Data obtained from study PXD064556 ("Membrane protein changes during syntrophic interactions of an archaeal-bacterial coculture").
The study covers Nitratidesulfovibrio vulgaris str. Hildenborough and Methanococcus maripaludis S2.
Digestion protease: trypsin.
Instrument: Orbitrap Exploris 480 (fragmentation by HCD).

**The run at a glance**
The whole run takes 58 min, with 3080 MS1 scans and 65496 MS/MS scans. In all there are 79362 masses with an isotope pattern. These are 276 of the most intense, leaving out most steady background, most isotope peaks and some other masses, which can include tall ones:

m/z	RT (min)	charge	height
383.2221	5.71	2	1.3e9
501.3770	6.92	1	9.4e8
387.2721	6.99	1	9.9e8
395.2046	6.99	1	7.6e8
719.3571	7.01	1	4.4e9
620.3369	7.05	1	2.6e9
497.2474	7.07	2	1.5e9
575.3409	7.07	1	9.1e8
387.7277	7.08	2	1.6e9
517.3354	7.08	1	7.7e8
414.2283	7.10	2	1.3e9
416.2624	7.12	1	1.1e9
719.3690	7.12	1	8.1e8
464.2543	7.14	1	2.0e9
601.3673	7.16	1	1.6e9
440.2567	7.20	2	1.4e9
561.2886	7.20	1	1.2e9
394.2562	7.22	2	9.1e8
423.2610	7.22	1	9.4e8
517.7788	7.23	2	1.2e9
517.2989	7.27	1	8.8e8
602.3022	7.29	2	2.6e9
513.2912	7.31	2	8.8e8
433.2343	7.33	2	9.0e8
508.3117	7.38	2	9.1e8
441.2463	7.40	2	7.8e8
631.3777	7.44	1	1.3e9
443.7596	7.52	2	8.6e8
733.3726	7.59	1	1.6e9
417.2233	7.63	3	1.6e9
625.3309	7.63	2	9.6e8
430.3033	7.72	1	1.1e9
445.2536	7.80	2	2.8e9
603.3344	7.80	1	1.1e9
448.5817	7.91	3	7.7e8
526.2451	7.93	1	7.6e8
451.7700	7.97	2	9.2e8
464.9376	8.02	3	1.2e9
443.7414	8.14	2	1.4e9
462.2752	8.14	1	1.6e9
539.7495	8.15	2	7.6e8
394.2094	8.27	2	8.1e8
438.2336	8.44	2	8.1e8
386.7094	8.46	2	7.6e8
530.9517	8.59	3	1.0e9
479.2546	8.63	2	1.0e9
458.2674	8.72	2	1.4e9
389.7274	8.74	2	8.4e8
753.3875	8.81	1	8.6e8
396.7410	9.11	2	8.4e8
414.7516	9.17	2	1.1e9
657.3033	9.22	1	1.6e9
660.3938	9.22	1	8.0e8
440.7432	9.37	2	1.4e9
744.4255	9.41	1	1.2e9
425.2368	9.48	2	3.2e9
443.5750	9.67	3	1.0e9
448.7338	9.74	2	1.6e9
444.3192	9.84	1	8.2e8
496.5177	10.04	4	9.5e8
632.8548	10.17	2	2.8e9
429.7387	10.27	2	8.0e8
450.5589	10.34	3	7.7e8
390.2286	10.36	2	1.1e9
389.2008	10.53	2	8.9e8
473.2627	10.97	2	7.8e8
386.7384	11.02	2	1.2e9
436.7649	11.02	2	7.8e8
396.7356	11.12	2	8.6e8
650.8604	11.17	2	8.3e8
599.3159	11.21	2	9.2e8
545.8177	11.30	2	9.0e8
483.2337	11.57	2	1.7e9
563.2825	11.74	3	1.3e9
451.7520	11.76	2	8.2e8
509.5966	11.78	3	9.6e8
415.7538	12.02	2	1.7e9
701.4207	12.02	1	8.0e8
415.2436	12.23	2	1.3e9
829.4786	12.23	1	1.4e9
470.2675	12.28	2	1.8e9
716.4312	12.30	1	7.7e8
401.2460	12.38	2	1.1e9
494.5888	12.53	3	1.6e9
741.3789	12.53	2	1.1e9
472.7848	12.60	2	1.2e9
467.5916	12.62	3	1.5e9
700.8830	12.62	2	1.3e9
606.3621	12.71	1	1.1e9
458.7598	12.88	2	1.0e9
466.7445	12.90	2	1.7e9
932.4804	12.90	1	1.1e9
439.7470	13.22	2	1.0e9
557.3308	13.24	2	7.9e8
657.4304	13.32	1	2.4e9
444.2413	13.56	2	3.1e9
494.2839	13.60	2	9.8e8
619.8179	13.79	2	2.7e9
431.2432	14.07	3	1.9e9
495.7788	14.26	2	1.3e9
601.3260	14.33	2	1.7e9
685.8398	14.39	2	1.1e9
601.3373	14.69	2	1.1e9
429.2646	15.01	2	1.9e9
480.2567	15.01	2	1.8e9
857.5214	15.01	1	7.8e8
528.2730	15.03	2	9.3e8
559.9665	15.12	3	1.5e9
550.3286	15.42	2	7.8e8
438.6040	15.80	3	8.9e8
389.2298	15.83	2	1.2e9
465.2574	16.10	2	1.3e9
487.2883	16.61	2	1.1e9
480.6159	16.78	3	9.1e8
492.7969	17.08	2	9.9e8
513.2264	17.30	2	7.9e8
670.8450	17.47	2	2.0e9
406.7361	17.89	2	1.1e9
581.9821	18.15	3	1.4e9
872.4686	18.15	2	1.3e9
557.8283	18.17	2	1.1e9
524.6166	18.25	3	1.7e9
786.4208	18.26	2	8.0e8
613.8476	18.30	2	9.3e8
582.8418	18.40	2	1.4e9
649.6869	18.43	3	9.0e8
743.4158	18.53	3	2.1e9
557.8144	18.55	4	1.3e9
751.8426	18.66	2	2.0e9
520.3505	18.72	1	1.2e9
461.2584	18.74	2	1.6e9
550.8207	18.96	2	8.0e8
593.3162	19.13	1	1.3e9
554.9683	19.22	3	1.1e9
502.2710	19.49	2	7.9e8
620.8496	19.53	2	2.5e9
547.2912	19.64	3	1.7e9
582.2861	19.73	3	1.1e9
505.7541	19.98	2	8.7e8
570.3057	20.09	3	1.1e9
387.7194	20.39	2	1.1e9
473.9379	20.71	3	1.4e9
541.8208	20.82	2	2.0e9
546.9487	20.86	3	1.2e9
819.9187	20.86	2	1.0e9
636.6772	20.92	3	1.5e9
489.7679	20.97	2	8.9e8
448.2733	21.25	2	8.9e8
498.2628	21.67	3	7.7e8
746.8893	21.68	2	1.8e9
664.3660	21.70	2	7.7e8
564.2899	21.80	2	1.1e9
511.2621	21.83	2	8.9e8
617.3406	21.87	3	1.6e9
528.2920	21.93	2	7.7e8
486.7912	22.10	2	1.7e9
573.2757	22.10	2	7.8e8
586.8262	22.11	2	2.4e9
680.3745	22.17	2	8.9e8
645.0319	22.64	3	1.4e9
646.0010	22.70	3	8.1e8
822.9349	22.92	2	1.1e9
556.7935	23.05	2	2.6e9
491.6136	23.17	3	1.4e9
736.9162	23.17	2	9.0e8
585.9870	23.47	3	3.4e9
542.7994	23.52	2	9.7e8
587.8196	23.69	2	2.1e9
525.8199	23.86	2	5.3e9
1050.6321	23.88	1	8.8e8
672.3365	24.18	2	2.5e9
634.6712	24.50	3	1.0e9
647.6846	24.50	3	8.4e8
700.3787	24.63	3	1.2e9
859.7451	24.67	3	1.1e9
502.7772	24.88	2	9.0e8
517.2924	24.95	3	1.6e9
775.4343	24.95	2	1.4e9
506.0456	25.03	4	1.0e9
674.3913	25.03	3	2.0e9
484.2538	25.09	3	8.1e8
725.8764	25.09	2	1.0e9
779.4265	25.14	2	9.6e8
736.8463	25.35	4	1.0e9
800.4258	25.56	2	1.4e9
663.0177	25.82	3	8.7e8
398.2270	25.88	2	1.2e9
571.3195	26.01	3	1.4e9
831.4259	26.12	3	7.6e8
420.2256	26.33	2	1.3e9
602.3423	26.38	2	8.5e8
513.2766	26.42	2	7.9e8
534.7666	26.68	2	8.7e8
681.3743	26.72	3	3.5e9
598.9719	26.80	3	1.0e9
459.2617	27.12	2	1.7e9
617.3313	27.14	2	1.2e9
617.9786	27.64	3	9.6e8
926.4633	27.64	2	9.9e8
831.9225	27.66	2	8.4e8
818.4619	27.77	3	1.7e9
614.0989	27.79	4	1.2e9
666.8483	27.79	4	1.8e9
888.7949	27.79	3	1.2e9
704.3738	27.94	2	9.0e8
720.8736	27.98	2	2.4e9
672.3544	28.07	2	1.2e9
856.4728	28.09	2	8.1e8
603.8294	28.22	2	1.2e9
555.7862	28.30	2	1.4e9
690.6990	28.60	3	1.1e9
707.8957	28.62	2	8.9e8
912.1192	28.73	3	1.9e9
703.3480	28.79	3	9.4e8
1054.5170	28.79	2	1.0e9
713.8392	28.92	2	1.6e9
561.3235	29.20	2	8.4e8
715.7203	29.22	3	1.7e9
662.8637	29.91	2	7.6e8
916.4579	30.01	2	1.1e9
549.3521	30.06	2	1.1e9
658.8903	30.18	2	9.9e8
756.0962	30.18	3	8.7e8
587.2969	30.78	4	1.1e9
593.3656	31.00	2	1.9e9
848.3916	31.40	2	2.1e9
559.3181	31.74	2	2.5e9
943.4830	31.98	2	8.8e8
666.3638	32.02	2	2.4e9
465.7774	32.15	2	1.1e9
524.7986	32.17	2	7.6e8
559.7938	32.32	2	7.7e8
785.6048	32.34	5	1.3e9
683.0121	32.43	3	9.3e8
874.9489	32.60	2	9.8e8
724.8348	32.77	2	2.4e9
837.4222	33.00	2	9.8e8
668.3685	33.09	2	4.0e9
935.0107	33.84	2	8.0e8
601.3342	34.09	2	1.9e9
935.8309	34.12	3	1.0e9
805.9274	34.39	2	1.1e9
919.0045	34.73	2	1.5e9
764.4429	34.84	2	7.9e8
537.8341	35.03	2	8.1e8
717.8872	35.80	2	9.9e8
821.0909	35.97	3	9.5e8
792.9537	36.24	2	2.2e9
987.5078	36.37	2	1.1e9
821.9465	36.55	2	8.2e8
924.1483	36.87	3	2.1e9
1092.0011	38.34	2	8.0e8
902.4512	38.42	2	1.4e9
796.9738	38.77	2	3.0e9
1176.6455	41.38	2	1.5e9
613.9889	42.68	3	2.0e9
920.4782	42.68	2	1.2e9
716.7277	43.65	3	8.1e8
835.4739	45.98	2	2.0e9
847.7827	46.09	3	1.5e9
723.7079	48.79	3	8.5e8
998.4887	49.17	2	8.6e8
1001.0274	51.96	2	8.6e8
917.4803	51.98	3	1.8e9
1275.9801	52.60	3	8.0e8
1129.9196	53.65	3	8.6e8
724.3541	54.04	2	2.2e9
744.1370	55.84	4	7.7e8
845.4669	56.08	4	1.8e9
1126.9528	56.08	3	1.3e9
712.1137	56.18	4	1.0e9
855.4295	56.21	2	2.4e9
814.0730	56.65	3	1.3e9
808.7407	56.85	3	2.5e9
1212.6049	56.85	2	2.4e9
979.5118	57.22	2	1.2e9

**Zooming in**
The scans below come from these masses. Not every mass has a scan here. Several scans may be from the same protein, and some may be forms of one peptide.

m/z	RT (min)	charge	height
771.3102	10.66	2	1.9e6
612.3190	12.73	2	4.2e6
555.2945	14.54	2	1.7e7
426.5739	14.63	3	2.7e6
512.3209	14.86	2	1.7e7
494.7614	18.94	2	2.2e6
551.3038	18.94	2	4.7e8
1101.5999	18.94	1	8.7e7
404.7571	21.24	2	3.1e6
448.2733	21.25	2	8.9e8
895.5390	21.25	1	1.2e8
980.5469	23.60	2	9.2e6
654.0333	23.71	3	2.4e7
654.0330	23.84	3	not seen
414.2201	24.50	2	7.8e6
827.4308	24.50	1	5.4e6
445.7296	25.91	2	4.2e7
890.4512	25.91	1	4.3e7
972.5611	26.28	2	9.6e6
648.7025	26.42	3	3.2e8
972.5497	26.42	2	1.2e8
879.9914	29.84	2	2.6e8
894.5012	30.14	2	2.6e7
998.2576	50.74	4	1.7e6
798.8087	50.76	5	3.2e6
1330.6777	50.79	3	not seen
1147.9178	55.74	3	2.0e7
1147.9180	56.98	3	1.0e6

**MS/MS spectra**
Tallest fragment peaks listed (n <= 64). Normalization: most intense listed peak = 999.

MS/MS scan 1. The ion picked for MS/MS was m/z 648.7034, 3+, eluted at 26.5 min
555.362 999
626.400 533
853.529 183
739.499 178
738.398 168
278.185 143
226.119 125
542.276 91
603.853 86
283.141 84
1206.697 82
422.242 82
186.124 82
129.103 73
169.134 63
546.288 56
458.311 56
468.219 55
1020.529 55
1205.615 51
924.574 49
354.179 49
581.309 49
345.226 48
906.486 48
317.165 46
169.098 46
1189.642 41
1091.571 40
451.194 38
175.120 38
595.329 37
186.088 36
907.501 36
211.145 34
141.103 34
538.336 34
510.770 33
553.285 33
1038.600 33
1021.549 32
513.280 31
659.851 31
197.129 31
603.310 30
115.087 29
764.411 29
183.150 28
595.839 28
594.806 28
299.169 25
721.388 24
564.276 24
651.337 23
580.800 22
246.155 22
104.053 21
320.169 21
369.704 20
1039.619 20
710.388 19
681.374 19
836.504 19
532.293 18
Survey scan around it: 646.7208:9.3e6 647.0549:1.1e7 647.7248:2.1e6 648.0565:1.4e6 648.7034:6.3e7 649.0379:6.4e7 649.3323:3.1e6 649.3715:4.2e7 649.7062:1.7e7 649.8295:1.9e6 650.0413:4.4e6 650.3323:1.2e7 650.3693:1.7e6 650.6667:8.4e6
Possible sequences:
  GKMPQPVPANANLAPLVAR | 99%
From: Large ribosomal subunit protein uL1 (rpl1, Q6M0L0)
Fragment annotation:
imm M: 104.053
b2-NH3: 169.098
int(PV-CO): 169.134
y1: 175.120
int(PL-CO): 183.150
int(AN): 186.088
b2: 186.124
int(PV): 197.129
int(PL): 211.145
int(PQ): 226.119
y2: 246.155
y5 2+: 278.185
int(PAN): 283.141
b3: 317.165
b6 2+: 320.169
y3: 345.226
int(PANA): 354.179
b7 2+: 369.704
int(PQPV): 422.242
y4: 458.311
int(PANAN): 468.219
b10 2+: 510.770
y5-NH3: 538.336
b5: 542.276
b11 2+: 546.288
y5: 555.362
int(PANANL): 581.309
b12 2+: 603.310
y12 2+: 603.853
y6: 626.400
b13-NH3 2+: 651.337
b13 2+: 659.851
b7: 738.398
y8-NH3: 836.504
y8: 853.529
b9: 906.486
b10: 1020.529
y10: 1038.600
b11: 1091.571
b12: 1205.615
y12: 1206.697

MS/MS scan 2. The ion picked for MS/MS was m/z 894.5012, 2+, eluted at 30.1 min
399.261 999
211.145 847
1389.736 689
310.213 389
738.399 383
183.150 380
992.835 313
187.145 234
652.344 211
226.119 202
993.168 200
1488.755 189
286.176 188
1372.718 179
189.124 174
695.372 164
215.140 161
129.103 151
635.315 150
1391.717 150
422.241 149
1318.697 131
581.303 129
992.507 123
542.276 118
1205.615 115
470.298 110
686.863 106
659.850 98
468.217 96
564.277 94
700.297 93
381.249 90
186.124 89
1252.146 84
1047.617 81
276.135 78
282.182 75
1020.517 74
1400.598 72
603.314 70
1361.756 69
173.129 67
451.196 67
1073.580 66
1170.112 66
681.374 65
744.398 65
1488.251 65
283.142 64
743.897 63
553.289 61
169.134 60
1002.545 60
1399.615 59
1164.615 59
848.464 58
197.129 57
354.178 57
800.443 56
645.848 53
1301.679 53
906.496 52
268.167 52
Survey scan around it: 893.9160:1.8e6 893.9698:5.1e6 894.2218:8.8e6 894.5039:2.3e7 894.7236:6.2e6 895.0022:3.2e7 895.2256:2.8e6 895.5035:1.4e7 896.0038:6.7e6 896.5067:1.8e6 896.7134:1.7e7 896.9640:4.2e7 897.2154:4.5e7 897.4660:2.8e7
Compared with scan 1, this peptide measures about 156.10 Da lighter. Recurring here: scan 1's b2, b5, b7, b9, b12, b12 2+ and b13 2+. Moved by the same mass: scan 1's y3 to 189.124 (y2 here), y5 to 399.261 (y4 here), y6 to 470.298 (y5 here).
Possible sequences:
  GKMPQPVPANANLAPLVA | 99%
From: Large ribosomal subunit protein uL1 (rpl1, Q6M0L0)
Fragment annotation:
b2: 186.124
y2: 189.124
int(VPA): 268.167
int(LAP): 282.182
int(PAN): 283.142
int(PLV): 310.213
int(PANA): 354.178
y4-H2O: 381.249
y4: 399.261
int(PQPV): 422.241
y5: 470.298
b5: 542.276
int(PANANL): 581.303
b12 2+: 603.314
b13 2+: 659.850
b14-NH3 2+: 686.863
b14 2+: 695.372
b7: 738.399
b15 2+: 743.897
b15 2+ 13C: 744.398
b16 2+: 800.443
b9: 906.496
b12: 1205.615
b13-NH3: 1301.679
b13: 1318.697
b14-NH3: 1372.718
b14: 1389.736

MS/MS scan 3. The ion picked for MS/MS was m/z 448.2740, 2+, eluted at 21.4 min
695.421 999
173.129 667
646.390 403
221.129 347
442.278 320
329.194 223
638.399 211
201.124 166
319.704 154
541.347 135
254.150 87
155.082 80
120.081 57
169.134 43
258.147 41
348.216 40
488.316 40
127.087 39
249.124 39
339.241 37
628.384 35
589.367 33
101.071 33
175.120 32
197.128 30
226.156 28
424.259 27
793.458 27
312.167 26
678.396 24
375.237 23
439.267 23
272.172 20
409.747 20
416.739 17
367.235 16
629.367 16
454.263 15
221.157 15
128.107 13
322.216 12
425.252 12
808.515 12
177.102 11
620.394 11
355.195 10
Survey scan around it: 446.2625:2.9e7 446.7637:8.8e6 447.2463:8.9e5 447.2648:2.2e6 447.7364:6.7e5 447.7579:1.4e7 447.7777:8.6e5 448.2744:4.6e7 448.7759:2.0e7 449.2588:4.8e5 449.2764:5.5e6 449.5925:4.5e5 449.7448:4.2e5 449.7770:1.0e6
Possible sequences:
  SLGPVLGPR | 99%
From: Large ribosomal subunit protein uL1 (rpl1, Q6M0L0)
Fragment annotation:
int(GP-CO): 127.087
int(GP): 155.082
int(PV-CO): 169.134
a2: 173.129
y1: 175.120
int(PV): 197.128
b2: 201.124
int(GPV): 254.150
b3: 258.147
y2: 272.172
y3-NH3: 312.167
y6 2+: 319.704
y3: 329.194
y7 2+: 348.216
b4: 355.195
int(LGPV): 367.235
y4-NH3: 425.252
parent-H2O 2+: 439.267
y4: 442.278
b5: 454.263
y5: 541.347
y6: 638.399
y7-NH3: 678.396
y7: 695.421
Probably mixed in: TFGTITVR, charge 2, m/z 447.76; its peaks: b2 249.124, y3 375.237, y4 488.316, y5 589.367, y6 646.390, y7 793.458

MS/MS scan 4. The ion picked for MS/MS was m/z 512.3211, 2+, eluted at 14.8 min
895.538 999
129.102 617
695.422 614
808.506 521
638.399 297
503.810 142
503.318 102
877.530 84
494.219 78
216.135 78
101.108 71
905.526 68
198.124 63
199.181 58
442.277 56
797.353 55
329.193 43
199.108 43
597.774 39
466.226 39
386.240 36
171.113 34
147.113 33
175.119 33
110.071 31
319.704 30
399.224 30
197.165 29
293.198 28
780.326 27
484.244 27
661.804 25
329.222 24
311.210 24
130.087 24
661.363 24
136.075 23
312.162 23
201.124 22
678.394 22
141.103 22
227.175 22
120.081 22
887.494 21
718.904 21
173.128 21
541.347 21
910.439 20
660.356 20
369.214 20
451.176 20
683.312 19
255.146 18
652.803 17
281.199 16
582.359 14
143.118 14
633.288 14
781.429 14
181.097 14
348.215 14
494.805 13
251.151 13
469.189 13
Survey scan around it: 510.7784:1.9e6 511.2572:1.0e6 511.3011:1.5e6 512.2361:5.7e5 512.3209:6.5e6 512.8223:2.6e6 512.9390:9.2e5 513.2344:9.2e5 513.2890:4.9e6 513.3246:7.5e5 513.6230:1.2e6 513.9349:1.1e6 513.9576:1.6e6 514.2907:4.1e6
Against scan 3, the neutral mass is about 128.09 Da heavier. Recurring here: scan 3's y1, y3, y4, y5, y6, y6 2+, y7 and y7 2+. Moved by the same mass: that scan's b2 to 329.222 (b3 here), b3 to 386.240 (b4 here), b5 to 582.359 (b6 here).
Possible sequences:
  KSLGPVLGPR | 99%
From: Large ribosomal subunit protein uL1 (rpl1, Q6M0L0)
Fragment annotation:
a1: 101.108
int(LG-CO): 143.118
int(LG): 171.113
int(SL-CO): 173.128
y1: 175.119
b2-H2O: 198.124
b2-NH3: 199.108
int(SL): 201.124
b2: 216.135
y2-NH3: 255.146
b3-H2O: 311.210
y6 2+: 319.704
y3: 329.193
b3: 329.222
y7 2+: 348.215
b4-NH3: 369.214
b4: 386.240
y4: 442.277
parent-H2O 2+: 503.318
parent-NH3 2+: 503.810
y5: 541.347
b6: 582.359
y6: 638.399
y7-NH3: 678.394
y7: 695.422
y8: 808.506
y9-H2O: 877.530
y9: 895.538

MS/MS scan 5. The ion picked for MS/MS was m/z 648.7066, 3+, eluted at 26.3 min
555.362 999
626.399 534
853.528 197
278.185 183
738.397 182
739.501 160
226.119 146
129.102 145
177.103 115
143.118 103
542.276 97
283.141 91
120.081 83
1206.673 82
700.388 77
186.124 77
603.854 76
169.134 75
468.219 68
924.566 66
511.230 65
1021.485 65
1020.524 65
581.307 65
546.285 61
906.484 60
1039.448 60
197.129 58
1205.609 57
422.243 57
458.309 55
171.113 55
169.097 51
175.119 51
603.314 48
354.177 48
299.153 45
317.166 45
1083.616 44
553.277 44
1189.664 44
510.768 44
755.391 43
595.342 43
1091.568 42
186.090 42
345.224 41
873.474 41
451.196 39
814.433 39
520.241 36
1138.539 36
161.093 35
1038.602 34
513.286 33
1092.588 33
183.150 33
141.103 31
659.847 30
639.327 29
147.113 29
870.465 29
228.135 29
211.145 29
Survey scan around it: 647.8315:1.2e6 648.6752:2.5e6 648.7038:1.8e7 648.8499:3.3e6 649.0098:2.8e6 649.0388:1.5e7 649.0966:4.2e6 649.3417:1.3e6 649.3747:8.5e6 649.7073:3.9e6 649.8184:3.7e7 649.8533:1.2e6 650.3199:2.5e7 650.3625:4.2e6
Same precursor as scan 1 and at about the same time. Recurring here: scan 1's y3, y4, y5, y5 2+, y6, y8, y10 and y12 2+.
Possible sequences:
  GKMPQPVPANANLAPLVAR | 90%
From: Large ribosomal subunit protein uL1 (rpl1, Q6M0L0)
Fragment annotation:
int(VA-CO): 143.118
b2-NH3: 169.097
int(PV-CO): 169.134
int(VA): 171.113
y1: 175.119
int(PL-CO): 183.150
int(AN): 186.090
b2: 186.124
int(PV): 197.129
int(PL): 211.145
int(PQ): 226.119
int(NL): 228.135
y5 2+: 278.185
int(PAN): 283.141
b3-H2O: 299.153
b3: 317.166
y3: 345.224
int(PANA): 354.177
int(PQPV): 422.243
y4: 458.309
int(PANAN): 468.219
b10 2+: 510.768
b5: 542.276
b11 2+: 546.285
y5: 555.362
int(PANANL): 581.307
y12-NH3 2+: 595.342
b12 2+: 603.314
y12 2+: 603.854
y6: 626.399
b6: 639.327
b13 2+: 659.847
b7: 738.397
y8: 853.528
b9: 906.484
y9: 924.566
b10: 1020.524
y10: 1038.602
b11: 1091.568
y12-NH3: 1189.664
b12: 1205.609

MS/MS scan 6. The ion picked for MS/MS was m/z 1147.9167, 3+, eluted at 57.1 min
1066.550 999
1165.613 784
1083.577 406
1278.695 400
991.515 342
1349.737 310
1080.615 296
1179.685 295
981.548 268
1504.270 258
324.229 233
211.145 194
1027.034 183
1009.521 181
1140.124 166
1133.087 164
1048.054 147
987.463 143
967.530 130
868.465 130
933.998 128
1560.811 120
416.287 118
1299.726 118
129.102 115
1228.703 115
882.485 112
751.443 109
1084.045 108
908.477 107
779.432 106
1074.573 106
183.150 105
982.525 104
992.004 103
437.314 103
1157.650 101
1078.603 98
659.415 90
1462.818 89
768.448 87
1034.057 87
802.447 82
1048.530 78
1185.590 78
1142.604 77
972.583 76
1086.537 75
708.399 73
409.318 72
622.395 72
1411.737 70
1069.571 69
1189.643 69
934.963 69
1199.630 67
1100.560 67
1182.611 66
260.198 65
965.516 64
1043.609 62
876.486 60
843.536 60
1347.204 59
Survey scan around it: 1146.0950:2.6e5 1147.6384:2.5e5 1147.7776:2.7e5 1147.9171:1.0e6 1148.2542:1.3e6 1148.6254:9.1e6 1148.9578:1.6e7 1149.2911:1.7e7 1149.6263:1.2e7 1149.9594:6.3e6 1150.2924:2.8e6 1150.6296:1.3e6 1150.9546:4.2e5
Possible sequences:
  DKALFQVYIGTESMSDDELAANAEAILNVVSK | 90%
From: Large ribosomal subunit protein uL1 (rpl1, Q6M0L0)
Fragment annotation:
y1-H2O: 129.102
y6: 659.415
b7: 802.447
y8: 843.536
b8: 965.516
y9: 972.583
y10: 1043.609
b9: 1078.603
y11: 1157.650
y12: 1228.703
y13: 1299.726
Probably mixed in: IPLLGQEMVVVKLDTDDDLAIVGTEAYEGVIK, charge 3, m/z 1148.61; its peaks: b2 211.145, y2 260.198, b3 324.229, y4 416.287, b4 437.314, b6 622.395, y6 708.399, b7 751.443, y7 779.432, b8 882.485, y8 908.477, b9 981.548, y9 1009.521, y10 1066.550, b10 1080.615, y11 1165.613, b11 1179.685, y12 1278.695, y13 1349.737, y14 1462.818

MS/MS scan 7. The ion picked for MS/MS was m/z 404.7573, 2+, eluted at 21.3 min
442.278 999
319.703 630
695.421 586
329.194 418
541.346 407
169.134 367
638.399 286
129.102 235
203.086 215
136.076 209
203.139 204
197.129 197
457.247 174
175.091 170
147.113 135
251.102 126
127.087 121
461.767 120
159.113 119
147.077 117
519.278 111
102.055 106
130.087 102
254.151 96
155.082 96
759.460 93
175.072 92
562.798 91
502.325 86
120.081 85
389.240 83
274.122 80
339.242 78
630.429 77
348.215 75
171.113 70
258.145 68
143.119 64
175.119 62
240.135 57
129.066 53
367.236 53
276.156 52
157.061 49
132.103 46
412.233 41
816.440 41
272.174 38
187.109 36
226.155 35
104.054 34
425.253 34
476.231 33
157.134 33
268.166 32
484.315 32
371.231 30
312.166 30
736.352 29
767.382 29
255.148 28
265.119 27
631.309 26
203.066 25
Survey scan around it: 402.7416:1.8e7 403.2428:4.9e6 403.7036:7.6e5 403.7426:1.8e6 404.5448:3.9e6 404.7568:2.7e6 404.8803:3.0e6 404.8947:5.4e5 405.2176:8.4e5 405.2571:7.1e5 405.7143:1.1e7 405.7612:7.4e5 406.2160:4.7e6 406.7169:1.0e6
Against scan 3, this peptide measures about 87.03 Da lighter. The two peak together, so the shorter may have broken off the longer in the ion source. Shared peaks include that scan's y2, y3, y4, y5, y6, y6 2+, y7 and y7 2+. Moved by the same mass: that scan's b3 to 171.113 (b2 here), b4 to 268.166 (b3 here), b5 to 367.236 (b4 here).
Possible sequences:
  LGPVLGPR | 99%
From: Large ribosomal subunit protein uL1 (rpl1, Q6M0L0)
Fragment annotation:
int(GP-CO): 127.087
a2: 143.119
int(GP): 155.082
int(PV-CO): 169.134
b2: 171.113
y1: 175.119
int(PV): 197.129
int(GPV): 254.151
y2-NH3: 255.148
b3: 268.166
y2: 272.174
y3-NH3: 312.166
y6 2+: 319.703
y3: 329.194
a4: 339.242
y7 2+: 348.215
b4: 367.236
y4-NH3: 425.253
y4: 442.278
y5: 541.346
y6: 638.399
y7: 695.421

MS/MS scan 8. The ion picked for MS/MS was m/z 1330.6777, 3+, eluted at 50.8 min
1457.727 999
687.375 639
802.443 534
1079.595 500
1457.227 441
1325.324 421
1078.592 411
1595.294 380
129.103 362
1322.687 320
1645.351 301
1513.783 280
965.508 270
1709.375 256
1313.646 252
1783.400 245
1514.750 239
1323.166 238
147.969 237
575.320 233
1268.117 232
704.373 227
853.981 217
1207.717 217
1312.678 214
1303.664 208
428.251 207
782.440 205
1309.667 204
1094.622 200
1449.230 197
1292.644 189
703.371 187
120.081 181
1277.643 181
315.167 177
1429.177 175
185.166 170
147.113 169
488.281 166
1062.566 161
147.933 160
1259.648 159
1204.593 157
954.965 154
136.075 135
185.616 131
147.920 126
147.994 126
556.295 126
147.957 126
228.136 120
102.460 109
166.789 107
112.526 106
Relative to scan 6, the neutral mass is about 548.28 Da heavier. Shared peaks include scan 6's b7, b8 and b9. Shifted by that mass: that scan's y6 to 1207.717 (y10 here).
Possible sequences:
  DKALFQVYIGTESMSDDELAANAEAILNVVSKKYEK | 90%
From: Large ribosomal subunit protein uL1 (rpl1, Q6M0L0)
Fragment annotation:
imm F: 120.081
y1-H2O: 129.103
imm Y: 136.075
y1: 147.113
b3: 315.167
b4: 428.251
b5: 575.320
b6: 703.371
y6: 782.440
b7: 802.443
b8: 965.508
b9: 1078.592
b9 13C: 1079.595
y9: 1094.622
y10: 1207.717

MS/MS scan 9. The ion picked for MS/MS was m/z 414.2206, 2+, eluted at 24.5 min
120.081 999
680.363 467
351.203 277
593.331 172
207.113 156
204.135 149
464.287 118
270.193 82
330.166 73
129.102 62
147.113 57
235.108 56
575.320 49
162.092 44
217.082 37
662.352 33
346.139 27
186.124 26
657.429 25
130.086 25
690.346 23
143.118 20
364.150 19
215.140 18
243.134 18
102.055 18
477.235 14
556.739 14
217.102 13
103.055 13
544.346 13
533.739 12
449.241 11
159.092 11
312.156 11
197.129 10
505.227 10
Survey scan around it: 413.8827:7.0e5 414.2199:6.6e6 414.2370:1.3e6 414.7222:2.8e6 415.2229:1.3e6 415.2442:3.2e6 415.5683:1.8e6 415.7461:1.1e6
Possible sequences:
  FSELFGK | 85%
  FSEIFGK | 15%
Mass alone cannot separate the I and L versions.
From: a variant or close relative of Uncharacterized protein (MMP0532, Q6LZU1)
Fragment annotation (top candidate):
imm E: 102.055
imm F: 120.081
y1-H2O: 129.102
y1-NH3: 130.086
y1: 147.113
y2-H2O: 186.124
y2: 204.135
a2: 207.113
int(EL-CO): 215.140
int(SE): 217.082
b2: 235.108
int(EL): 243.134
int(SEL-H2O): 312.156
int(SEL): 330.166
b3-H2O: 346.139
y3: 351.203
b3: 364.150
a4: 449.241
y4: 464.287
b4: 477.235
y5-H2O: 575.320
y5: 593.331
y6-H2O: 662.352
y6: 680.363

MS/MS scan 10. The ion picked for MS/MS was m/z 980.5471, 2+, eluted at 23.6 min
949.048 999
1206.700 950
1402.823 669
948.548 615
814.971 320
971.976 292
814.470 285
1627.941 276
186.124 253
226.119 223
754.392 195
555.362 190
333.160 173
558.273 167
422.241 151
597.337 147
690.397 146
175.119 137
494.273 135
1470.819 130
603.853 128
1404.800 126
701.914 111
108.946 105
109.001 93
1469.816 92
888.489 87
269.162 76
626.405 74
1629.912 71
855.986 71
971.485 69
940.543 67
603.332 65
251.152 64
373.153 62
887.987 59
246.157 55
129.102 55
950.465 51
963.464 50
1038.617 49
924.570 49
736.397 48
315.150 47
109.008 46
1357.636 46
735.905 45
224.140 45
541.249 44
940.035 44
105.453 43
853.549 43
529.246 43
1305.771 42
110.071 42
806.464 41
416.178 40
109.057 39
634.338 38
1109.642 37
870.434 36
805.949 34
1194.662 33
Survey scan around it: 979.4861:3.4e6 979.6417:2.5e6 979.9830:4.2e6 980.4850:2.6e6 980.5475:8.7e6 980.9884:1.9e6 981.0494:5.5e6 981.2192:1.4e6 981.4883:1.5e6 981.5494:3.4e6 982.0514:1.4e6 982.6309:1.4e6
Against scan 5, the neutral mass is about 15.98 Da heavier. Recurring here: that scan's b2, y1, y5, y6, y9, y10 and y12 2+. Moved by the same mass: that scan's b7 to 754.392.
Possible sequences:
  GKM(ox)PQPVPANANLAPLVAR | 99%
From: Large ribosomal subunit protein uL1 (rpl1, Q6M0L0)
Fragment annotation:
y1: 175.119
b2: 186.124
int(PQ): 226.119
y2: 246.157
b3-CH4SO: 269.162
b3-H2O: 315.150
b3: 333.160
int(M(ox)PQ): 373.153
int(PQPV): 422.241
b5-CH4SO: 494.273
b5-NH3: 541.249
y5: 555.362
b5: 558.273
y12 2+: 603.853
y6: 626.405
b7-CH4SO: 690.397
y14 2+: 701.914
b7: 754.392
y16-NH3 2+: 805.949
y16 2+: 814.470
y16 2+ 13C: 814.971
y17-CH4SO 2+: 855.986
y17 2+: 887.987
y17 2+ 13C: 888.489
y9: 924.570
parent-CH4SO 2+: 948.548
parent-CH4SO 2+ 13C: 949.048
y10: 1038.617
y11: 1109.642
y12: 1206.700
y13: 1305.771
y14: 1402.823
y16: 1627.941

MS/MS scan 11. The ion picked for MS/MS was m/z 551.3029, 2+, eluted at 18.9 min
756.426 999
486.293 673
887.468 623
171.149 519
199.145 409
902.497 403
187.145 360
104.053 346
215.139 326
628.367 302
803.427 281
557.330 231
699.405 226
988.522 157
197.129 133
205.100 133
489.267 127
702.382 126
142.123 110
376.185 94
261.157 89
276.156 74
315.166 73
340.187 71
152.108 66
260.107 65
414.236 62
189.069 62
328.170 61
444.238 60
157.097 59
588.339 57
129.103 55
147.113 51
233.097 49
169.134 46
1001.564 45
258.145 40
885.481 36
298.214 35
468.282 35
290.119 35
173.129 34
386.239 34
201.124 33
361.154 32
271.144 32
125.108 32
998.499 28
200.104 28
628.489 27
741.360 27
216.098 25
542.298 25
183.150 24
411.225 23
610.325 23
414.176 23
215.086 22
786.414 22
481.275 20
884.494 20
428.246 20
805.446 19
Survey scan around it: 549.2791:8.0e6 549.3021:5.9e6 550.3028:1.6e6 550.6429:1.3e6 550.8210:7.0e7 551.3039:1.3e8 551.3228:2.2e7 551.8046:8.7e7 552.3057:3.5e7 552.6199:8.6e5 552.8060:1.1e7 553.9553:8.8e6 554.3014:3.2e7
Possible sequences:
  LTMGAAAPIEK | 99%
From: Large ribosomal subunit protein uL1 (rpl1, Q6M0L0)
Fragment annotation:
imm M: 104.053
y1-H2O: 129.103
y1: 147.113
a2: 187.145
int(MG): 189.069
b2-H2O: 197.129
int(GAA): 200.104
int(TM-CO): 205.100
int(TM-H2O): 215.086
b2: 215.139
int(TM): 233.097
y2-H2O: 258.145
int(MGA): 260.107
y2: 276.156
int(TMG): 290.119
b3-H2O: 328.170
int(PIE): 340.187
int(TMGA): 361.154
int(APIE): 411.225
y9 2+: 444.238
y4-H2O: 468.282
y4: 486.293
parent-H2O 2+: 542.298
y5: 557.330
y6: 628.367
y7: 699.405
y8: 756.426
y9: 887.468
y10: 988.522
Probably mixed in: VVVTNVIDNK, charge 2, m/z 550.82; its peaks: b2 199.145, y2 261.157, b3 298.214, y3 376.185, y4 489.267, y5 588.339, y6 702.382, y7 803.427, y8 902.497, y9 1001.564

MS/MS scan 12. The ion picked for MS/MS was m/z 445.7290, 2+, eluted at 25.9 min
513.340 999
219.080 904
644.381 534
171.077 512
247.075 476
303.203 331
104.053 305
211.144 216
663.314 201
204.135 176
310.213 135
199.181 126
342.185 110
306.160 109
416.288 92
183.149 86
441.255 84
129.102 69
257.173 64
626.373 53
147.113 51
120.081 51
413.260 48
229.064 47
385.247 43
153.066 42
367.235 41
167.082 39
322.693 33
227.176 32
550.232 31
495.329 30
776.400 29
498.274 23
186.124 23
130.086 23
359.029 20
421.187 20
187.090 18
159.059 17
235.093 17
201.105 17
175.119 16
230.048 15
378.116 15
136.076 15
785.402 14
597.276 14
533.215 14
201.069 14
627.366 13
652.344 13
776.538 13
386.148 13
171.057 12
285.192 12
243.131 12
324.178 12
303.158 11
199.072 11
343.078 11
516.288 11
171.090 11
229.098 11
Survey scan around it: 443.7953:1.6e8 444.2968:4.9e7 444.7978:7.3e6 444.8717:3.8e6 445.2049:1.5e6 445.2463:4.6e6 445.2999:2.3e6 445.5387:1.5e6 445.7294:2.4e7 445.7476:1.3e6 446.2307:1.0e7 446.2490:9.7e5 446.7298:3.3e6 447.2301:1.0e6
Possible sequences:
  DMMPLVGK | 99%
From: Large ribosomal subunit protein uL1 (rpl1, Q6M0L0)
Fragment annotation:
imm M: 104.053
y1-H2O: 129.102
y1-NH3: 130.086
y1: 147.113
int(PL-CO): 183.149
y2-H2O: 186.124
y2: 204.135
int(PL): 211.144
a2: 219.080
b2-H2O: 229.064
b2: 247.075
y5 2+: 257.173
y3-H2O: 285.192
y3: 303.203
int(PLV): 310.213
y6 2+: 322.693
int(MPL): 342.185
int(PLVG): 367.235
b3: 378.116
y4: 416.288
int(MPLV): 441.255
y5: 513.340
y6: 644.381

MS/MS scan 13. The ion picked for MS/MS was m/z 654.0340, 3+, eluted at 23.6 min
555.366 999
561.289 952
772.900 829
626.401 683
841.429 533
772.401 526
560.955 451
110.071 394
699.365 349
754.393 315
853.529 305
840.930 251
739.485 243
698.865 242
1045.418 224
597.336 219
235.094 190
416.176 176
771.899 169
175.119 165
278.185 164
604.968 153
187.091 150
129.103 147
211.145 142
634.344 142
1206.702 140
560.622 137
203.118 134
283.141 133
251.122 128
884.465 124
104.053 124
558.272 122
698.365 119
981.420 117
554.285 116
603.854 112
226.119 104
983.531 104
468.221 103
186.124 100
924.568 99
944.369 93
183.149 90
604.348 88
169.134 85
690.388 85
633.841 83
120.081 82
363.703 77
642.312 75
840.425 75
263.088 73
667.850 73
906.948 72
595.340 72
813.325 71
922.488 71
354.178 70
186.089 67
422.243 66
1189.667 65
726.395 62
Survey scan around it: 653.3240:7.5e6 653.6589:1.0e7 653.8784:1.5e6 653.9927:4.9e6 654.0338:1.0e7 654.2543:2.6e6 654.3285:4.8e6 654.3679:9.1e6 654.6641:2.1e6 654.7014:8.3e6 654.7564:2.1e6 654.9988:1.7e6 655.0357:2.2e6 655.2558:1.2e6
Same neutral mass as scan 10, at another charge and at about the same time. Shared peaks include that scan's b5, b7, y1, y5, y6, y9, y12 and y12 2+.
Possible sequences:
  GKM(ox)PQPVPANANLAPLVAR | 99%
From: Large ribosomal subunit protein uL1 (rpl1, Q6M0L0)
Fragment annotation:
imm M: 104.053
y1: 175.119
b2: 186.124
y5 2+: 278.185
int(PAN): 283.141
int(PANA): 354.178
int(PQPV): 422.243
int(PANAN): 468.221
b11 2+: 554.285
y5: 555.366
b5: 558.272
y12-NH3 2+: 595.340
y12 2+: 603.854
y6: 626.401
b13 2+: 667.850
a7: 726.395
y7: 739.485
b7: 754.393
y8: 853.529
b9: 922.488
y9: 924.568
y12-NH3: 1189.667
y12: 1206.702

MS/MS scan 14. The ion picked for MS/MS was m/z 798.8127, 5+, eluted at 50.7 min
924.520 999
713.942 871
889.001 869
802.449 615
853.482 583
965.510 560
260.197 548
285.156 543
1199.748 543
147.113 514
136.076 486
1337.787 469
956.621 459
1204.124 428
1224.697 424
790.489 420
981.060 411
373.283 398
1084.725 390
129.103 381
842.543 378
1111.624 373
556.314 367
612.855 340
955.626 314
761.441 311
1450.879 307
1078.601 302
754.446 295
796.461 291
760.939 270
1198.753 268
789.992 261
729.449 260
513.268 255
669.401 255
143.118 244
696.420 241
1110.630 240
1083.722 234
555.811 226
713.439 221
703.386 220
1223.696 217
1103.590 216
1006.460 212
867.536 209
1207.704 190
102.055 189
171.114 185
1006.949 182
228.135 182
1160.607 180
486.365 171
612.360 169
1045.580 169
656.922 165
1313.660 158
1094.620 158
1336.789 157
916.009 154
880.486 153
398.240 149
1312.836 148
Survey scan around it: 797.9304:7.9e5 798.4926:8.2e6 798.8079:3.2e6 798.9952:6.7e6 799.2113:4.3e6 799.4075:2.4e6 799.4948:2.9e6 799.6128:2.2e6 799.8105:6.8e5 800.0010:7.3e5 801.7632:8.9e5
Same neutral mass as scan 8, in a different charge state and at about the same time. The peaks in common include scan 8's b6, b7, b8, b9, y1, y9 and y10.
Possible sequences:
  DKALFQVYIGTESMSDDELAANAEAILNVVSKKYEK | 90%
From: Large ribosomal subunit protein uL1 (rpl1, Q6M0L0)
Fragment annotation:
imm E: 102.055
y1-H2O: 129.103
imm Y: 136.076
y1: 147.113
y12 2+: 696.420
b6: 703.386
y13 2+: 760.939
y13 2+ 13C: 761.441
y14 2+: 796.461
b7: 802.449
y15 2+: 853.482
y16-NH3 2+: 880.486
y16 2+: 889.001
y17-NH3 2+: 916.009
y17 2+: 924.520
b8: 965.510
y18 2+: 981.060
b18-H2O 2+: 1006.460
b18-NH3 2+: 1006.949
y19 2+: 1045.580
b9: 1078.601
y9: 1094.620
y21 2+: 1160.607
y22 2+: 1204.124
y10: 1207.704
Probably mixed in: GINLDKLINEILLK, charge 2, m/z 798.49; its peaks: b2 171.114, y2 260.197, b3 285.156, y3 373.283, b4 398.240, y4 486.365, b5 513.268, y6 729.449, b7 754.446, y7 842.543, b8 867.536, y8 955.626, y9 1083.722, b11 1223.696, b12 1336.789

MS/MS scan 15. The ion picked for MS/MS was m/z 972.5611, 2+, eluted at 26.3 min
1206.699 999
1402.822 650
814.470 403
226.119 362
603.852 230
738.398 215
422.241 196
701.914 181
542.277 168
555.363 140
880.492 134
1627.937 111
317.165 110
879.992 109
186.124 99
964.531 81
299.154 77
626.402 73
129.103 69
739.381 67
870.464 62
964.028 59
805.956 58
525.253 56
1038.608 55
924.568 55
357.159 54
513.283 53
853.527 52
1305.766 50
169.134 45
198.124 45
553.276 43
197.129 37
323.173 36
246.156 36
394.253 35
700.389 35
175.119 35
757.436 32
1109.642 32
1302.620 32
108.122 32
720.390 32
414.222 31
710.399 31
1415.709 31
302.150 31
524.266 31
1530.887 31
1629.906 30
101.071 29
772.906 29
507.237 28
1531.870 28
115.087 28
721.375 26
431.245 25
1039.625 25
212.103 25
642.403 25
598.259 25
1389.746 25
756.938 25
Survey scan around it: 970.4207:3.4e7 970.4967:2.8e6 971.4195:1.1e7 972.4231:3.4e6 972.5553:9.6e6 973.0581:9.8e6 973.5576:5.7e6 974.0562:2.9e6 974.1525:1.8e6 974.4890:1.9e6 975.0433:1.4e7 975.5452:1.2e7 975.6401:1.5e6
The same neutral mass as scan 5, at another charge and at about the same time. Shared peaks include scan 5's b7, y1, y5, y6, y8, y9, y10 and y12 2+.
Possible sequences:
  GKMPQPVPANANLAPLVAR | 90%
From: Large ribosomal subunit protein uL1 (rpl1, Q6M0L0)
Fragment annotation:
imm Q: 101.071
int(PV-CO): 169.134
y1: 175.119
b2: 186.124
int(PV): 197.129
int(PQ-CO): 198.124
int(PQ): 226.119
y2: 246.156
b3-H2O: 299.154
b3: 317.165
int(PQP): 323.173
int(MPQ): 357.159
b4: 414.222
int(PQPV): 422.241
b5-H2O: 524.266
b5-NH3: 525.253
b5: 542.277
y5: 555.363
y12 2+: 603.852
y6: 626.402
y14 2+: 701.914
a7: 710.399
b7-H2O: 720.390
b7-NH3: 721.375
b7: 738.398
y15-NH3 2+: 757.436
y16-NH3 2+: 805.956
y16 2+: 814.470
y8: 853.527
y17 2+: 879.992
y17 2+ 13C: 880.492
y9: 924.568
parent-NH3 2+: 964.028
parent-NH3 2+ 13C: 964.531
y10: 1038.608
y11: 1109.642
y12: 1206.699
y13: 1305.766
b14: 1389.746
y14: 1402.822
y15: 1530.887
y16: 1627.937
Probably mixed in: GFPVKLDTNGTNPDLVEK, charge 2, m/z 972.51; its peaks: b3 302.150, b6 642.403, y6 700.389, y12 1302.620, y13 1415.709

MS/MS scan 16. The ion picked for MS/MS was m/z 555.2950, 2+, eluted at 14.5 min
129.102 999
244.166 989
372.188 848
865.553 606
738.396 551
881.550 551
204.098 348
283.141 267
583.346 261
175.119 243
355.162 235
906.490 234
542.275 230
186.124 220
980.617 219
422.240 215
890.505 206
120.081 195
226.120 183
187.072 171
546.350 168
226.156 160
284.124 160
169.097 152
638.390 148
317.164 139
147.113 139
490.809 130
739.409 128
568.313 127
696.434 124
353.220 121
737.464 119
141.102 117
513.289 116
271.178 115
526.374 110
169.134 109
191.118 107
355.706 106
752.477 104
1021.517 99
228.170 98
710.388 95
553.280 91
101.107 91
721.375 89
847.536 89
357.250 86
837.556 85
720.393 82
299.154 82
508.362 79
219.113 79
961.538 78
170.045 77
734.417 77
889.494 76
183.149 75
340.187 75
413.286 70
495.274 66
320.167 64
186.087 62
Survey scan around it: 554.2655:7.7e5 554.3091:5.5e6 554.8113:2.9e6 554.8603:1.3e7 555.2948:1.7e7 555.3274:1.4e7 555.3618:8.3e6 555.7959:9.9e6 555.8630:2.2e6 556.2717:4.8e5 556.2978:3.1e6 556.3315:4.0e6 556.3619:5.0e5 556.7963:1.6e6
Relative to scan 2, this peptide measures about 678.41 Da lighter. The peaks in common include scan 2's b2, b5, b7 and b9.
Possible sequences:
  GKMPQPVPANA | 99%
From: Large ribosomal subunit protein uL1 (rpl1, Q6M0L0)
Fragment annotation:
imm K: 101.107
b2-NH3: 169.097
y2-H2O: 186.087
b2: 186.124
y2-NH3: 187.072
y2: 204.098
int(PAN): 283.141
b3-H2O: 299.154
b3: 317.164
b6 2+: 320.167
y4-NH3: 355.162
y4: 372.188
int(PQPV): 422.240
b5: 542.275
y6: 568.313
b7-H2O: 720.393
b7-NH3: 721.375
b7: 738.396
b9: 906.490

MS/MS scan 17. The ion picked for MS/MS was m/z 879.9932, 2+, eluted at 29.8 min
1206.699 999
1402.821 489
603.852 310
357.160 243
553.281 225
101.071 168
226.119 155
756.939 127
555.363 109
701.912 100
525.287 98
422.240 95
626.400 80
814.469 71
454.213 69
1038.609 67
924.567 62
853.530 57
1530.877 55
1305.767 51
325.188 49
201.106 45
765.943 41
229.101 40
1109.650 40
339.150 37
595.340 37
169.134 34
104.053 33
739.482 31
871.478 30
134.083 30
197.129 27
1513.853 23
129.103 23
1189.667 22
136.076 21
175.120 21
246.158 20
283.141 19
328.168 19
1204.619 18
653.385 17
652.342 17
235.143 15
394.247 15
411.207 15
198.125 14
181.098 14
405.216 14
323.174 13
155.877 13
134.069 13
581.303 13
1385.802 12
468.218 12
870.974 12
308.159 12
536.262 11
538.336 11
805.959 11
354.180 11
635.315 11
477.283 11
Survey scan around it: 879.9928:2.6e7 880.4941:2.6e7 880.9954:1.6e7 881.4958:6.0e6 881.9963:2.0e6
Against scan 1, the neutral mass is about 185.12 Da lighter. Recurring here: that scan's y1, y2, y5, y6, y8, y10, y12 and y12 2+. Shifted by that mass: that scan's b5 to 357.160 (b3 here), b7 to 553.281 (b5 here).
Possible sequences:
  MPQPVPANANLAPLVAR | 99%
From: Large ribosomal subunit protein uL1 (rpl1, Q6M0L0)
Fragment annotation:
imm Q: 101.071
imm M: 104.053
int(PV-CO): 169.134
y1: 175.120
int(PV): 197.129
int(PQ-CO): 198.125
a2: 201.106
int(PQ): 226.119
b2: 229.101
y2: 246.158
int(PAN): 283.141
int(PQP): 323.174
int(QPV): 325.188
b3-H2O: 339.150
int(PANA): 354.180
b3: 357.160
int(PQPV): 422.240
b4: 454.213
int(PANAN): 468.218
a5: 525.287
y5-NH3: 538.336
b5: 553.281
y5: 555.363
int(PANANL): 581.303
y12-NH3 2+: 595.340
y12 2+: 603.852
y6: 626.400
y13 2+: 653.385
y14 2+: 701.912
y7: 739.482
y15 2+: 765.943
y16-NH3 2+: 805.959
y16 2+: 814.469
y8: 853.530
parent-NH3 2+: 871.478
y9: 924.567
y10: 1038.609
y11: 1109.650
y12-NH3: 1189.667
b12: 1204.619
y12: 1206.699
y13: 1305.767
y14-NH3: 1385.802
y14: 1402.821
y15-NH3: 1513.853
y15: 1530.877

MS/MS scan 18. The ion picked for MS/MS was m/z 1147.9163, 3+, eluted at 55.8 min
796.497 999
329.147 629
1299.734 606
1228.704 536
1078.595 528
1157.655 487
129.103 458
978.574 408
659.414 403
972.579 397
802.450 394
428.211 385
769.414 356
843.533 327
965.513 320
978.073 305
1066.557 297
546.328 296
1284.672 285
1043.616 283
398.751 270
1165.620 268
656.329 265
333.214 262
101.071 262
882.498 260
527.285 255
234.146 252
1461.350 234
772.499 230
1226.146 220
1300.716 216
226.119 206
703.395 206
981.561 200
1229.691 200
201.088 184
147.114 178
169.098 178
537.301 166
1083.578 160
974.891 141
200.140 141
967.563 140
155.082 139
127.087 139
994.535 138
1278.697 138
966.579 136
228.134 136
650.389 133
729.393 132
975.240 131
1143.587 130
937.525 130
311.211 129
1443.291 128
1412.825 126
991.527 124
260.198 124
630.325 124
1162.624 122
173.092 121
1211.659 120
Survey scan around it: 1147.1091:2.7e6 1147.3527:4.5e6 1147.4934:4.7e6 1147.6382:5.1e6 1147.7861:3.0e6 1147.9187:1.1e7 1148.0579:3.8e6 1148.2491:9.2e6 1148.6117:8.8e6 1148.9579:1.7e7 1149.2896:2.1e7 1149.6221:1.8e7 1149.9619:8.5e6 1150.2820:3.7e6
The same precursor as scan 6. Shared peaks include that scan's b9, y6, y8, y9, y10, y11, y12 and y13.
Possible sequences:
  DKALFQVYIGTESMSDDELAANAEAILNVVSK | 99%
From: Large ribosomal subunit protein uL1 (rpl1, Q6M0L0)
Fragment annotation:
imm Q: 101.071
y1-H2O: 129.103
y1: 147.114
b2-H2O: 226.119
y2: 234.146
y3: 333.214
y5: 546.328
y6: 659.414
y7: 772.499
b7: 802.450
y8: 843.533
a8: 937.525
b8: 965.513
y9: 972.579
y10: 1043.616
b9: 1078.595
y11: 1157.655
y12-NH3: 1211.659
y12: 1228.704
y13: 1299.734
y14: 1412.825

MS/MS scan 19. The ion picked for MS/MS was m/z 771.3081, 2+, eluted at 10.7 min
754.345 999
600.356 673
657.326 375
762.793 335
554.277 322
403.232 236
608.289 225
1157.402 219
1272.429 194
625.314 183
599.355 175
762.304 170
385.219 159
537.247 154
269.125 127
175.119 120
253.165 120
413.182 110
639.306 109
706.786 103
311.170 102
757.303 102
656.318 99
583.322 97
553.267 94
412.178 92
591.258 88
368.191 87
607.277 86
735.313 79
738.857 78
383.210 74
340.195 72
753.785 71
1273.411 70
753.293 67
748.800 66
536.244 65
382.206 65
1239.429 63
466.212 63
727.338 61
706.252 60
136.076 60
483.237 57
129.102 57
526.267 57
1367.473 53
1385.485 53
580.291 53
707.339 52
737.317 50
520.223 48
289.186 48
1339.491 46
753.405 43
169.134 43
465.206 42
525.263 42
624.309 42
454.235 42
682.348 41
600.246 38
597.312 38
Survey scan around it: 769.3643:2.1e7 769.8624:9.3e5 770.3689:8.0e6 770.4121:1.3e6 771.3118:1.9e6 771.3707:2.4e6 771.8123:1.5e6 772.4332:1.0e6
Possible sequences: unknown

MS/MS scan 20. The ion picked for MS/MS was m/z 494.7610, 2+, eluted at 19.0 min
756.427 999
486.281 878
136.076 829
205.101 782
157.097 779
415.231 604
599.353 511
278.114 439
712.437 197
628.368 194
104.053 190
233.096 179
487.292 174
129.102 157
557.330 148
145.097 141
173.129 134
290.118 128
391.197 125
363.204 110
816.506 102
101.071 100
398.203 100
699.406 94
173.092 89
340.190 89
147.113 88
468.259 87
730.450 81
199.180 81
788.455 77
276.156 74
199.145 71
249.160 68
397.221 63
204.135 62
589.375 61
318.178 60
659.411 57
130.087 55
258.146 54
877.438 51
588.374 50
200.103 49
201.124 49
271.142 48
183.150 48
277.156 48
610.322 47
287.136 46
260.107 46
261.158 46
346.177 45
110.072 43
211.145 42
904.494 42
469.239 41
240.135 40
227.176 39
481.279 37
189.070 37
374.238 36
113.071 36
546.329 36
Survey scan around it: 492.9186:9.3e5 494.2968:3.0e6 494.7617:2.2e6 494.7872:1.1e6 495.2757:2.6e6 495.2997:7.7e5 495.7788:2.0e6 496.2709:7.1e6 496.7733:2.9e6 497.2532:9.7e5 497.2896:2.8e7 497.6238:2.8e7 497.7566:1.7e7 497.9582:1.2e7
Against scan 11, the neutral mass is about 113.08 Da lighter. The two peak together, so the shorter may have broken off the longer in the ion source. Shared peaks include that scan's y1, y2, y5, y6, y7 and y8.
Possible sequences:
  TMGAAAPIEK | 99%
From: Large ribosomal subunit protein uL1 (rpl1, Q6M0L0)
Fragment annotation:
imm M: 104.053
y1-H2O: 129.102
y1-NH3: 130.087
y1: 147.113
int(GAA): 200.103
a2: 205.101
b2: 233.096
int(AAP): 240.135
y2-H2O: 258.146
int(MGA): 260.107
int(GAAA): 271.142
y2: 276.156
b3: 290.118
int(PIE): 340.190
y5: 557.330
y6: 628.368
y7: 699.406
y8: 756.427

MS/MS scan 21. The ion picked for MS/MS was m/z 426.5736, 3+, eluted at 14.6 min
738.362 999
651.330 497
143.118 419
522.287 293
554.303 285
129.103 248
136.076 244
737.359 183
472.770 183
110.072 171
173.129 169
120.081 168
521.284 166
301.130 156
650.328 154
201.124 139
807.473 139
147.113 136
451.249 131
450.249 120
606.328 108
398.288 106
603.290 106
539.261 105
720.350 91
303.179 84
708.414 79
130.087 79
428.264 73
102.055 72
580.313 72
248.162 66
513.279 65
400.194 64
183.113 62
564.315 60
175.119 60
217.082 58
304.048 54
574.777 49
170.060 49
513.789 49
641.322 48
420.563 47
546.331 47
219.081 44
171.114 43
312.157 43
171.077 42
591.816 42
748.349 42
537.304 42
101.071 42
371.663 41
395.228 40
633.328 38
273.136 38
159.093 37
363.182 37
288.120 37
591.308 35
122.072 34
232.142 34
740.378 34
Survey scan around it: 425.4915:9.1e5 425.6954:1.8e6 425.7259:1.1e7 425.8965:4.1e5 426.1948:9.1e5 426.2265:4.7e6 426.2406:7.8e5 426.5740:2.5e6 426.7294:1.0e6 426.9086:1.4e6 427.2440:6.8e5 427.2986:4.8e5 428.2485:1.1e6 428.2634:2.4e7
Possible sequences:
  GLYHVKNAFTK | 99%
From: Large ribosomal subunit protein uL1 (rpl1, Q6M0L0)
Fragment annotation:
imm H: 110.072
imm F: 120.081
y1-H2O: 129.103
y1-NH3: 130.087
imm Y: 136.076
a2: 143.118
y1: 147.113
b2: 171.114
y2: 248.162
y3: 395.228
y8 2+: 472.770
y9 2+: 554.303
y5: 580.313
y6: 708.414
y7: 807.473

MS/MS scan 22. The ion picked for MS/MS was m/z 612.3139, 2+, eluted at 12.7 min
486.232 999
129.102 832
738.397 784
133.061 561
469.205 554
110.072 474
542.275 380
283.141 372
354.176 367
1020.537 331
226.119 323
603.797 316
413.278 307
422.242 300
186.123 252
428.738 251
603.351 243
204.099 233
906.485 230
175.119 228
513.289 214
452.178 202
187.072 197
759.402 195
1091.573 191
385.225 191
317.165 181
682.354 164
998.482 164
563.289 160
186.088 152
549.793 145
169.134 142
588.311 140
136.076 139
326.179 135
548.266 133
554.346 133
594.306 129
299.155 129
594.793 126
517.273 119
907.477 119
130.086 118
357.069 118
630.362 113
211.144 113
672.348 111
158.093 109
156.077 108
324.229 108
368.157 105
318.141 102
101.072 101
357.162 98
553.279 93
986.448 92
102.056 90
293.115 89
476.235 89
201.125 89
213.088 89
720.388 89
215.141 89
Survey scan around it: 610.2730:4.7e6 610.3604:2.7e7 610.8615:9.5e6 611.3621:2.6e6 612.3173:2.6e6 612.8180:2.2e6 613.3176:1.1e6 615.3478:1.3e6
Compared with scan 16, this peptide measures about 114.04 Da heavier. Shared peaks include that scan's b2, b3, b5, b7 and b9. Moved by the same mass: scan 16's y2 to 318.141 (y3 here), y4 to 486.232 (y5 here), y6 to 682.354 (y7 here).
Possible sequences:
  GKMPQPVPANAN | 99%
From: Large ribosomal subunit protein uL1 (rpl1, Q6M0L0)
Fragment annotation:
imm Q: 101.072
y1: 133.061
y2-H2O: 186.088
b2: 186.123
y2-NH3: 187.072
y2: 204.099
int(PQ): 226.119
int(PAN): 283.141
b3-H2O: 299.155
b3: 317.165
y3: 318.141
int(PANA): 354.176
int(MPQ): 357.162
int(PQPV): 422.242
y5-NH3: 469.205
y5: 486.232
b5: 542.275
parent-NH3 2+: 603.797
y7: 682.354
b7-H2O: 720.388
b7: 738.397
b9: 906.485
b10: 1020.537
b11: 1091.573

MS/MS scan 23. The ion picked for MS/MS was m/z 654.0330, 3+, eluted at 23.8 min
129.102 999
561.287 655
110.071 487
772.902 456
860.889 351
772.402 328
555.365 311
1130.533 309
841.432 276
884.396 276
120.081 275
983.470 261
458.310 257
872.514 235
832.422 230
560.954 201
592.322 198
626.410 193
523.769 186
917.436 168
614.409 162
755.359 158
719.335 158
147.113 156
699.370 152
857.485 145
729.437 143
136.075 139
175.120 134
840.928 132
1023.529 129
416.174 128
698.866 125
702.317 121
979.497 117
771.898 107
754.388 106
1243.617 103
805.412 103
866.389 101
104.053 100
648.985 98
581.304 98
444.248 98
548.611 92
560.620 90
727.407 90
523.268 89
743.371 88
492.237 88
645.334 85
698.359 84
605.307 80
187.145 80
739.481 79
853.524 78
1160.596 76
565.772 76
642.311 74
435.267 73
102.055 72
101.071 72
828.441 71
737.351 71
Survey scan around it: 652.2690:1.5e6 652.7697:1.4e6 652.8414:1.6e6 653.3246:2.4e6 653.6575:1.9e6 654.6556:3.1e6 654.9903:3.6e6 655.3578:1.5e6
The same neutral mass as scan 10, in a different charge state and at about the same time. Recurring here: that scan's b7, y1, y5 and y6.
Possible sequences:
  GKM(ox)PQPVPANANLAPLVAR | 90%
From: Large ribosomal subunit protein uL1 (rpl1, Q6M0L0)
Fragment annotation:
imm Q: 101.071
imm M: 104.053
y1: 175.120
y4: 458.310
y5: 555.365
y6: 626.410
b7-NH3: 737.351
y7: 739.481
b15-NH3 2+: 743.371
b7: 754.388
y8: 853.524

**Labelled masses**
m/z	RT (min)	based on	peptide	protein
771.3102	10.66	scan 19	not assigned	-
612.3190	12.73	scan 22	GKMPQPVPANAN	rpl1
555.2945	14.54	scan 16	GKMPQPVPANA	rpl1
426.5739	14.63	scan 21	GLYHVKNAFTK	rpl1
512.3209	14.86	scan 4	KSLGPVLGPR	rpl1
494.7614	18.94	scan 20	TMGAAAPIEK	rpl1
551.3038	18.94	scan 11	LTMGAAAPIEK	rpl1
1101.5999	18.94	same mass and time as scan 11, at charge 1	LTMGAAAPIEK	rpl1
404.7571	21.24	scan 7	LGPVLGPR	rpl1
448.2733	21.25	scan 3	SLGPVLGPR	rpl1
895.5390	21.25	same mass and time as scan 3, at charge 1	SLGPVLGPR	rpl1
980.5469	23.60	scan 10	GKM(ox)PQPVPANANLAPLVAR	rpl1
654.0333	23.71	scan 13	GKM(ox)PQPVPANANLAPLVAR	rpl1
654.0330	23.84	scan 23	GKM(ox)PQPVPANANLAPLVAR	rpl1
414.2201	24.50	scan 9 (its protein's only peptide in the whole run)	FSELFGK	a variant or close relative of Uncharacterized protein (Q6LZU1) (rests on one peptide)
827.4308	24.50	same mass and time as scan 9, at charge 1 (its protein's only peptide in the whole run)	FSELFGK	a variant or close relative of Uncharacterized protein (Q6LZU1) (rests on one peptide)
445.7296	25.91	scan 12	DMMPLVGK	rpl1
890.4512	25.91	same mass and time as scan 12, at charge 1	DMMPLVGK	rpl1
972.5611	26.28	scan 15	GKMPQPVPANANLAPLVAR	rpl1
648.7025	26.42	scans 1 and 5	GKMPQPVPANANLAPLVAR	rpl1
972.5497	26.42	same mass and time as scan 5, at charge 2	GKMPQPVPANANLAPLVAR	rpl1
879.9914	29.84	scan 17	MPQPVPANANLAPLVAR	rpl1
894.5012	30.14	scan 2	GKMPQPVPANANLAPLVA	rpl1
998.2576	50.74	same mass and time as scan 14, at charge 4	DKALFQVYIGTESMSDDELAANAEAILNVVSKKYEK	rpl1
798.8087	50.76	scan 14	DKALFQVYIGTESMSDDELAANAEAILNVVSKKYEK	rpl1
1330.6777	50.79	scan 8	DKALFQVYIGTESMSDDELAANAEAILNVVSKKYEK	rpl1
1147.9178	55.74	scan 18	DKALFQVYIGTESMSDDELAANAEAILNVVSK	rpl1
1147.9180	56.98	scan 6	DKALFQVYIGTESMSDDELAANAEAILNVVSK	rpl1

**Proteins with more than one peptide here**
- Scans 1, 2, 3, 4, 5, 6, 7, 8, 10, 11, 12, 13, 14, 15, 16, 17, 18, 20, 21, 22 and 23: 14 peptides of Large ribosomal subunit protein uL1 (rpl1, Q6M0L0). These scans cover residues 110-145 and 156-213 of its 213 residues.